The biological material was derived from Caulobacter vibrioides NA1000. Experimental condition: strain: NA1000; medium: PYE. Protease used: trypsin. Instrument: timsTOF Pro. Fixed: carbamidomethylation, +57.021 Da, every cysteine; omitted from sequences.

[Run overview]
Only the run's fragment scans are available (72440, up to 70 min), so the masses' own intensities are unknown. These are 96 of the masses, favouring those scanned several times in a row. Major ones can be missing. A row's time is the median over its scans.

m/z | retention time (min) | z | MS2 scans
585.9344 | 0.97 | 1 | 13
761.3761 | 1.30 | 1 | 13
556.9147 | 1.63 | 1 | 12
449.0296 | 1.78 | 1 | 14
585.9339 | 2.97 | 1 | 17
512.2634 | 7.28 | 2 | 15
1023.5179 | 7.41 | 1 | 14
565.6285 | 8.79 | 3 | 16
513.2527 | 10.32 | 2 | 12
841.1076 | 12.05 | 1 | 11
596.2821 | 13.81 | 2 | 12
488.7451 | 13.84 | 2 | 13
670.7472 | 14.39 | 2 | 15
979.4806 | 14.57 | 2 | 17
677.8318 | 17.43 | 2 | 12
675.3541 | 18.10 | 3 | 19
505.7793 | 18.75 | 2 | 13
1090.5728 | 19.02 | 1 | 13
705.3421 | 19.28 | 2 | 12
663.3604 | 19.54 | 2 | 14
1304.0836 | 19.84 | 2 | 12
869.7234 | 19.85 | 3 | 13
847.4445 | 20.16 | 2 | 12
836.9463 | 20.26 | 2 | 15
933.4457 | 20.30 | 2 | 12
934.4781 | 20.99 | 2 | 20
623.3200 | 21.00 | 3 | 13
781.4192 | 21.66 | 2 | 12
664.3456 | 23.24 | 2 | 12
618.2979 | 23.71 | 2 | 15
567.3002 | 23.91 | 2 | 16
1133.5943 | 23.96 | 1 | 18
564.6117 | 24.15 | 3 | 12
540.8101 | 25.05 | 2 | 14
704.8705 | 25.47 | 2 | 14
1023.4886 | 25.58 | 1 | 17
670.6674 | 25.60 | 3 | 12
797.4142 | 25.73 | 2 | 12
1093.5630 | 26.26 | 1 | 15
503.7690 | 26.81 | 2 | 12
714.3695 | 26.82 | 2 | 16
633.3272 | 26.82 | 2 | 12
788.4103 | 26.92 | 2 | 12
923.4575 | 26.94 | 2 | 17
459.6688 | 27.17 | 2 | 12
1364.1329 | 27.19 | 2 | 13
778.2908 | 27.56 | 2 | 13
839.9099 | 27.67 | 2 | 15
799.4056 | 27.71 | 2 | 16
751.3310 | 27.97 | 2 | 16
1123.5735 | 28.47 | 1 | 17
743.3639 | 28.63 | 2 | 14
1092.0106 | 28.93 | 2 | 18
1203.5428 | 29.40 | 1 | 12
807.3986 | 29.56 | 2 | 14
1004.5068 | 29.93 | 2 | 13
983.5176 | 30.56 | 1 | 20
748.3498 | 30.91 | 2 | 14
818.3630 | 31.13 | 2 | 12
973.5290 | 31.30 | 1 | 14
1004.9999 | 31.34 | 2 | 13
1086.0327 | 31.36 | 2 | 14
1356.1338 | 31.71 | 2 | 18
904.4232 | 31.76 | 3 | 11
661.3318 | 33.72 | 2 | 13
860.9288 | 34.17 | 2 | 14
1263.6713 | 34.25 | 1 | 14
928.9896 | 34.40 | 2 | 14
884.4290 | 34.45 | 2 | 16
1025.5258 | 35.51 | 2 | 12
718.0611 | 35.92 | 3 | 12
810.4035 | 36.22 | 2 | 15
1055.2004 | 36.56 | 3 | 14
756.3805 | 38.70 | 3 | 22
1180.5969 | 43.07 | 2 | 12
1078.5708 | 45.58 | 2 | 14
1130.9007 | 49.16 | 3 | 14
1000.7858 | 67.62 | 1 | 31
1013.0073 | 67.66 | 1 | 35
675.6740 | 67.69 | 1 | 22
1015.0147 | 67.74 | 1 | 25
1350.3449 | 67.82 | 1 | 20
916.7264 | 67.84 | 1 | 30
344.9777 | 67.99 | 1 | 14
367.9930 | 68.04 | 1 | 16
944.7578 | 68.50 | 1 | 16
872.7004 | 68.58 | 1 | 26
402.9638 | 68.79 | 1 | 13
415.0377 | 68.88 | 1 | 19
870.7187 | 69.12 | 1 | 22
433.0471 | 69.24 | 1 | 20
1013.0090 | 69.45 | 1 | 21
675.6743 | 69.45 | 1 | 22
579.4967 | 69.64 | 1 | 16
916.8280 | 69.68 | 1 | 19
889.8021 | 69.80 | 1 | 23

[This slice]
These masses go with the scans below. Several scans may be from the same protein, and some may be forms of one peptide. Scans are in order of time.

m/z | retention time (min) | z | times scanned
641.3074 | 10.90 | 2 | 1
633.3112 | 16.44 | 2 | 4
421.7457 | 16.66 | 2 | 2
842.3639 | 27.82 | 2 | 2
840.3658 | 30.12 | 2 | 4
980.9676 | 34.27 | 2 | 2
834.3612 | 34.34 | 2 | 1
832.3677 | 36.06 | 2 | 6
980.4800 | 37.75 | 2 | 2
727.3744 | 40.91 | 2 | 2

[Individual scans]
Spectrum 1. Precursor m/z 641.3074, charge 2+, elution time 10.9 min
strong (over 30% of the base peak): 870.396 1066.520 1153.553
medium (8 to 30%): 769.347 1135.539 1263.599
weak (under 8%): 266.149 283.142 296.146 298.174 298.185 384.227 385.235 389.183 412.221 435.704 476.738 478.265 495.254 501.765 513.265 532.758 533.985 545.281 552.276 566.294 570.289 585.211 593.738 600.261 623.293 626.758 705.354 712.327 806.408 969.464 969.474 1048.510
Candidate peptides:
1) GASPVTGSM[Oxidation]TTTR, firm, 99%
Protein: Flagellar hook protein FlgE (flgE, P35806)
Assignments: 298.17 int. PVT, 384.23 a5, 412.22 b5, 435.70 y8++, 478.27 y4, 495.25 b6-H2O, 513.27 b6, 552.28 b7-H2O, 570.29 b7, 705.35 y7-CH4SO, 712.33 y6, 769.35 y7, 870.40 y8, 969.46 y9, 1048.51 y10-H2O, 1066.52 y10, 1135.54 y11-H2O, 1153.55 y11

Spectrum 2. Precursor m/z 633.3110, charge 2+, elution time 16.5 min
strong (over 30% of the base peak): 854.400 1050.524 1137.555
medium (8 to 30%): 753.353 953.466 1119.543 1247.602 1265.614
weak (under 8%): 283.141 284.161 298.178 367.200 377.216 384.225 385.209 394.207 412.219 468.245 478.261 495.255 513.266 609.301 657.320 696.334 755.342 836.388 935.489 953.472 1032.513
Compared with scan 1, the neutral mass is about 15.99 Da lighter. Shared peaks include scan 1's b5, b6 and y4. Moved by the same mass: that scan's y6 to 696.33, y7 to 753.35, y8 to 854.40, y9 to 953.47, y10 to 1050.52.
Candidate peptides:
1) GASPVTGSMTTTR, firm, 99%
Protein: Flagellar hook protein FlgE (flgE, P35806)
Assignments: 284.16 int. SPV, 298.18 int. PVT, 377.22 y3, 384.23 a5, 385.21 int. SPVT, 394.21 b5-H2O, 412.22 b5, 478.26 y4, 495.26 b6-H2O, 513.27 b6, 609.30 y5, 657.32 b8, 696.33 y6, 753.35 y7, 836.39 y8-H2O, 854.40 y8, 953.47 y9, 1032.51 y10-H2O, 1050.52 y10, 1119.54 y11-H2O, 1137.56 y11, 1265.61 p

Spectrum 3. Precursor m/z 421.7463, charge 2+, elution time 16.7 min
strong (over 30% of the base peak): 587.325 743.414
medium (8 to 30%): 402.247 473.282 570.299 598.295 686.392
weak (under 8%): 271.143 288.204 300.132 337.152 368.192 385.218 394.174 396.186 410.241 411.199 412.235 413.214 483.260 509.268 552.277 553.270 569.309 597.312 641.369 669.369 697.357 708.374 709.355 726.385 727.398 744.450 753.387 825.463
Candidate peptides:
1) VGVNANLR, firm, 99%
Protein: Flagellar hook protein FlgE (flgE, P35806)
Assignments: 288.20 y2, 300.13 int. NAN, 385.22 y3-NH3, 402.25 y3, 413.21 int. NANL, 473.28 y4, 570.30 y5-NH3, 587.33 y5, 669.37 y6-NH3, 686.39 y6, 726.39 y7-NH3, 743.41 y7

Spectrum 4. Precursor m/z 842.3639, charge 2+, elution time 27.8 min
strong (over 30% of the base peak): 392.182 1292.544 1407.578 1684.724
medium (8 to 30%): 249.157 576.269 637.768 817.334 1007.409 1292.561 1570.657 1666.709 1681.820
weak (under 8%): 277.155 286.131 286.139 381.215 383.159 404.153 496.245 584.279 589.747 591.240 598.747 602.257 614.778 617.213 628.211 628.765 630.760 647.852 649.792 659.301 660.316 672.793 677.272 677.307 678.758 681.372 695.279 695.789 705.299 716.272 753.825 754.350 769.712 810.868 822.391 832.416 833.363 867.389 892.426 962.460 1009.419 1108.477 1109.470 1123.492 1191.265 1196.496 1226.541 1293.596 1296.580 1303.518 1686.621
Candidate peptides:
1) LYDPSTW[Trp->Kynurenin]SM[Oxidation]SDYAK, good, 90%
Protein: Flagellar hook protein FlgE (flgE, P35806)
Assignments: 249.16 a2, 277.16 b2, 286.14 int. PST, 381.22 y3, 392.18 b3, 496.25 y4, 576.27 b5, 589.75 y10-NH3++, 637.77 y11-H2O++, 659.30 b6-H2O, 677.31 b6, 695.28 y12-H2O++, 695.79 y12-NH3++, 817.33 y7, 833.36 p-H2O++, 867.39 b7, 1007.41 y8, 1108.48 y9, 1292.54 y11, 1303.52 b11, 1407.58 y12, 1570.66 y13

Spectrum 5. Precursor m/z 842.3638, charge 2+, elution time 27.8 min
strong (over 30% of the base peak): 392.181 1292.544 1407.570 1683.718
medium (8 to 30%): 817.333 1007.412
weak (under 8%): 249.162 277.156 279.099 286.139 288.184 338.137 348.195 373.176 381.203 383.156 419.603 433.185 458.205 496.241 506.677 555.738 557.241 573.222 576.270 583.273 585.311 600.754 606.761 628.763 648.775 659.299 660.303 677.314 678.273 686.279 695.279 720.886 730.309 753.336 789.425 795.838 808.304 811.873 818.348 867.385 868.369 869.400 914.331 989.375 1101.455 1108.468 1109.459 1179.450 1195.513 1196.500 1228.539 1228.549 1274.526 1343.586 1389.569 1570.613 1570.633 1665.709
The same precursor as scan 4 and at about the same time. Shared peaks include that scan's b7, y4, y7, y8, y9, y11, y12 and y13.
Candidate peptides:
1) LYDPSTW[Trp->Kynurenin]SM[Oxidation]SDYAK, good, 90%
Protein: Flagellar hook protein FlgE (flgE, P35806)
Assignments: 249.16 a2, 277.16 b2, 279.10 int. YD, 286.14 int. PST, 392.18 b3, 496.24 y4, 576.27 b5, 583.27 y5, 659.30 b6-H2O, 677.31 b6, 695.28 y12-H2O++, 730.31 y6, 753.34 y7-CH4SO, 817.33 y7, 867.39 b7, 1007.41 y8, 1101.46 b9, 1108.47 y9, 1228.55 y11-CH4SO, 1274.53 y11-H2O, 1292.54 y11, 1389.57 y12-H2O, 1407.57 y12, 1570.63 y13, 1683.72 p

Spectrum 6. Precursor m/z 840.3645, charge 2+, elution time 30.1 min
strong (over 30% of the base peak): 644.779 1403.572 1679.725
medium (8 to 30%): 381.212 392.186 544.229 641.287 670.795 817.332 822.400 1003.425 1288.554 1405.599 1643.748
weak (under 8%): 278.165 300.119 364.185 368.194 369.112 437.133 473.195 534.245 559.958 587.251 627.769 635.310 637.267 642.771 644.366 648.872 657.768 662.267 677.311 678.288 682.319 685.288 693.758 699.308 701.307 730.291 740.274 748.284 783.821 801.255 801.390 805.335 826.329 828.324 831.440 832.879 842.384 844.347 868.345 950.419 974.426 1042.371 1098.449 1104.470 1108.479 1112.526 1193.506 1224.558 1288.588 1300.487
Relative to scan 5, the neutral mass is about 4.00 Da lighter. Shared peaks include scan 5's b3, b6 and y7. Shifted by that mass: scan 5's y8 to 1003.43, y9 to 1104.47, y11 to 1288.55, y12 to 1403.57.
Candidate peptides:
1) LYDPSTWSM[Oxidation]SDYAK, firm, 99%
Protein: Flagellar hook protein FlgE (flgE, P35806)
Assignments: 300.12 int. DPS, 364.19 a3, 381.21 y3, 392.19 b3, 437.13 int. SM[Oxidation]SD, 544.23 y9-NH3++, 587.25 y10-H2O++, 644.78 y11++, 677.31 b6, 783.82 y13++, 817.33 y7, 950.42 b8, 1003.43 y8, 1104.47 y9, 1288.55 y11, 1403.57 y12, 1679.73 p

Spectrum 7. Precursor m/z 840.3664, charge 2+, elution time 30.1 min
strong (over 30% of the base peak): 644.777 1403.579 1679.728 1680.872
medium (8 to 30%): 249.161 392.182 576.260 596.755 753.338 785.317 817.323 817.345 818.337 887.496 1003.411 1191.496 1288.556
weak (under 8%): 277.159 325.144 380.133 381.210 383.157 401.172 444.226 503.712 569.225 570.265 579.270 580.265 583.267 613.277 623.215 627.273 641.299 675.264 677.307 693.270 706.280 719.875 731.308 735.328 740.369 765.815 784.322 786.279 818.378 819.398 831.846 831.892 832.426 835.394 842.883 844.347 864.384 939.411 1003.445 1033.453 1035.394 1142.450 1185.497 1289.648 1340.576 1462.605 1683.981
Same precursor as scan 6 and at about the same time. Recurring here: scan 6's b3, b6, y3, y7, y8, y11, y11++ and y12.
Candidate peptides:
1) LYDPSTWSM[Oxidation]SDYAK, firm, 99%
Protein: Flagellar hook protein FlgE (flgE, P35806)
Assignments: 249.16 a2, 277.16 b2, 381.21 y3, 392.18 b3, 576.26 b5, 583.27 y5, 644.78 y11++, 677.31 b6, 706.28 int. PSTWSM[Oxidation], 753.34 y7-CH4SO, 817.35 y7, 831.85 p-NH3++, 1003.41 y8, 1033.45 b9-CH4SO, 1191.50 y10, 1288.56 y11, 1403.58 y12, 1462.61 b12, 1679.73 p

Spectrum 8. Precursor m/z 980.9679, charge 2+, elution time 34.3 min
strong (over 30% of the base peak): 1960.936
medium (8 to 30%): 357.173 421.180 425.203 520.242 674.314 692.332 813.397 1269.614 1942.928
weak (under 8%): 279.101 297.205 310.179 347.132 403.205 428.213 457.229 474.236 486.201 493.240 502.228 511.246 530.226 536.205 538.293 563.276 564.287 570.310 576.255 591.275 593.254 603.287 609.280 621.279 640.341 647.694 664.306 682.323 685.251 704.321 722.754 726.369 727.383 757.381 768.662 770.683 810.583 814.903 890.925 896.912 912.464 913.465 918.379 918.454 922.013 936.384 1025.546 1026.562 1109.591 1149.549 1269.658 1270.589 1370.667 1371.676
Candidate peptides:
1) VAYDAATN[Deamidated]ELVSSTIDYK, good, 95%
Protein: Flagellar hook protein FlgE (flgE, P35806)
Assignments: 310.18 y2, 425.20 y3, 457.23 int. N[Deamidated]ELV, 502.23 b5-H2O, 520.24 b5, 538.29 y4, 591.28 b6, 674.31 b7-H2O, 692.33 b7, 726.37 y6, 813.40 y7, 912.46 y8, 913.47 y8 isotope, 918.38 b9-H2O, 936.38 b9, 1025.55 y9, 1269.61 y11, 1370.67 y12, 1371.68 y12 isotope, 1960.94 p

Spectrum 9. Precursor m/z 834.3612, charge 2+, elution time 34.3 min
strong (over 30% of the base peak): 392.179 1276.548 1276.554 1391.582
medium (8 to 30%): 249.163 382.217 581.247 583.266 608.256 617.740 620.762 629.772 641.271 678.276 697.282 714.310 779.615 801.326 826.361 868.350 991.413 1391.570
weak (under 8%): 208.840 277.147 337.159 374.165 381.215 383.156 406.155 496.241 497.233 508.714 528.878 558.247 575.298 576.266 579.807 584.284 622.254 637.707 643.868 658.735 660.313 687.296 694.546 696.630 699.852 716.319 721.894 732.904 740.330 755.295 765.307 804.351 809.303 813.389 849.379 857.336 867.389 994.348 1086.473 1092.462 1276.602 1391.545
Against scan 5, this peptide measures about 16.01 Da lighter. Shared peaks include scan 5's b3, b5, b7, y4 and y5. Shifted by that mass: scan 5's y6 to 714.31, y8 to 991.41, y9 to 1092.46, y11 to 1276.55, y12 to 1391.58.
Candidate peptides:
1) LYDPSTW[Trp->Kynurenin]SMSDYAK, good, 90%
Protein: Flagellar hook protein FlgE (flgE, P35806)
Assignments: 249.16 a2, 374.17 b3-H2O, 381.22 y3, 392.18 b3, 496.24 y4, 558.25 b5-H2O, 576.27 b5, 581.25 y10-H2O++, 583.27 y5, 629.77 y11-H2O++, 687.30 y12-H2O++, 697.28 y6-NH3, 714.31 y6, 849.38 b7-H2O, 867.39 b7, 991.41 y8, 1092.46 y9, 1276.55 y11, 1391.58 y12

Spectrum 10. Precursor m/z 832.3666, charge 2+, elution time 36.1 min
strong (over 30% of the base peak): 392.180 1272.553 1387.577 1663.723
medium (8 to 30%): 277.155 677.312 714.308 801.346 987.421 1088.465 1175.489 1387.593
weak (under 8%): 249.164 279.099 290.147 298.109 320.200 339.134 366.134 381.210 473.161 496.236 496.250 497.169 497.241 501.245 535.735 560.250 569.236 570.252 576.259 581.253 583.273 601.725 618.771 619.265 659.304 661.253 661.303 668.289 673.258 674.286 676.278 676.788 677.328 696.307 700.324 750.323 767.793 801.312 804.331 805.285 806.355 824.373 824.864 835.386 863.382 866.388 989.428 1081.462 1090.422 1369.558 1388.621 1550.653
Relative to scan 9, the neutral mass is about 3.99 Da lighter. The peaks in common include that scan's b3, b5, y3, y4, y5 and y6. Moved by the same mass: that scan's b7 to 863.38, y8 to 987.42, y9 to 1088.47, y11 to 1272.55, y12 to 1387.58.
Candidate peptides:
1) LYDPSTWSMSDYAK, firm, 99%
Protein: Flagellar hook protein FlgE (flgE, P35806)
Assignments: 249.16 a2, 277.16 b2, 279.10 int. YD, 381.21 y3, 392.18 b3, 496.24 y4, 497.17 int. MSDY, 535.74 y9-H2O++, 576.26 b5, 583.27 y5, 659.30 b6-H2O, 677.31 b6, 696.31 y6-H2O, 714.31 y6, 801.35 y7, 863.38 b7, 987.42 y8, 1081.46 b9, 1088.47 y9, 1175.49 y10, 1272.55 y11, 1369.56 y12-H2O, 1387.58 y12, 1550.65 y13, 1663.72 p

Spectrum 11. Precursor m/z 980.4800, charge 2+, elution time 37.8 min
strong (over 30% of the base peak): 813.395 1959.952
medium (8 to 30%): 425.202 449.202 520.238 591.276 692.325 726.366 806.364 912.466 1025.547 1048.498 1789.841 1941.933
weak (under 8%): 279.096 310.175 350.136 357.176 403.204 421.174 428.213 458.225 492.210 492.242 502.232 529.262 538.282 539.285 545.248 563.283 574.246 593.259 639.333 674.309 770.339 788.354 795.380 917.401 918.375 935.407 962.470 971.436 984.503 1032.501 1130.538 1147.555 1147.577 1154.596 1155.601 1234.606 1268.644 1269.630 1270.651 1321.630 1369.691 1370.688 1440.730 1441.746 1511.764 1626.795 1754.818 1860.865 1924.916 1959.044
Against scan 8, the neutral mass is about 0.98 Da lighter. The peaks in common include that scan's b7, y2, y3, y4, y6, y7, y8 and y9. Moved by the same mass: scan 8's b9 to 935.41, y11 to 1268.64, y12 to 1369.69.
Candidate peptides:
1) VAYDAATNELVSSTIDYK, firm, 99%
Protein: Flagellar hook protein FlgE (flgE, P35806)
Assignments: 279.10 int. YD, 310.18 y2, 350.14 int. AYD, 357.18 int. NEL, 421.17 int. AYDA, 425.20 y3, 449.20 b4, 458.23 int. TNEL, 492.24 a5, 502.23 b5-H2O, 520.24 b5, 538.28 y4, 563.28 a6, 591.28 b6, 639.33 y5, 674.31 b7-H2O, 692.33 b7, 726.37 y6, 788.35 b8-H2O, 795.38 y7-H2O, 806.36 b8, 813.40 y7, 912.47 y8, 917.40 b9-H2O, 918.38 b9-NH3, 935.41 b9, 1025.55 y9, 1048.50 b10, 1130.54 b11-NH3, 1147.56 b11, 1154.60 y10, 1155.60 y10 isotope, 1234.61 b12, 1268.64 y11, 1321.63 b13, 1369.69 y12, 1440.73 y13, 1441.75 y13 isotope, 1511.76 y14, 1626.80 y15, 1789.84 y16, 1860.87 y17, 1959.95 p

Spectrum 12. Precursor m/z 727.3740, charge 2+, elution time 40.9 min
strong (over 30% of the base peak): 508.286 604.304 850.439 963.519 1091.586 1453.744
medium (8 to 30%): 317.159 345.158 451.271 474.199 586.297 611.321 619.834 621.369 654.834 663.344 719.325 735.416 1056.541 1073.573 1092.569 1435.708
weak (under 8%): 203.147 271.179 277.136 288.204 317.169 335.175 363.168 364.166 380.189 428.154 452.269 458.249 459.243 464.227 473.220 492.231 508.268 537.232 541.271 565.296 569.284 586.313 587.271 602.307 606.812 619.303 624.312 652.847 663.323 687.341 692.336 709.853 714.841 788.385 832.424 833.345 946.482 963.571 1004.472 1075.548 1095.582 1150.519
Candidate peptides:
1) AGSFQLDNLGYLR, firm, 99%
Protein: Flagellar hook protein FlgE (flgE, P35806)
Assignments: 271.18 y2-NH3, 288.20 y2, 345.16 b4-H2O, 363.17 b4, 451.27 y3, 473.22 b5-H2O, 474.20 b5-NH3, 508.29 y4, 586.30 b6-H2O, 587.27 b6-NH3, 604.30 b6, 611.32 y10-NH3++, 619.83 y10++, 621.37 y5, 654.83 y11-NH3++, 663.34 y11++, 719.33 b7, 735.42 y6, 832.42 y7-H2O, 850.44 y7, 946.48 y8-NH3, 963.52 y8, 1073.57 y9-H2O, 1091.59 y9, 1453.74 p

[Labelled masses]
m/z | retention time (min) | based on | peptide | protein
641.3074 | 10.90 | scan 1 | GASPVTGSM[Oxidation]TTTR | flgE
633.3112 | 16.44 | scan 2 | GASPVTGSMTTTR | flgE
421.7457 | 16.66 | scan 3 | VGVNANLR | flgE
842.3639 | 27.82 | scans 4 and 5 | LYDPSTW[Trp->Kynurenin]SM[Oxidation]SDYAK | flgE
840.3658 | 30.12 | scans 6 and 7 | LYDPSTWSM[Oxidation]SDYAK | flgE
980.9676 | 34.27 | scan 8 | VAYDAATN[Deamidated]ELVSSTIDYK | flgE
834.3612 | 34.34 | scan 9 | LYDPSTW[Trp->Kynurenin]SMSDYAK | flgE
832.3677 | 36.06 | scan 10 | LYDPSTWSMSDYAK | flgE
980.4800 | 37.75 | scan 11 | VAYDAATNELVSSTIDYK | flgE
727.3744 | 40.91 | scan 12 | AGSFQLDNLGYLR | flgE

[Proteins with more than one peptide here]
- Scans 1, 2, 3, 4, 5, 6, 7, 8, 9, 10, 11 and 12: 5 peptides of Flagellar hook protein FlgE (flgE, P35806). These scans cover residues 112-124, 171-178, 247-277 and 308-321 of its 591 residues.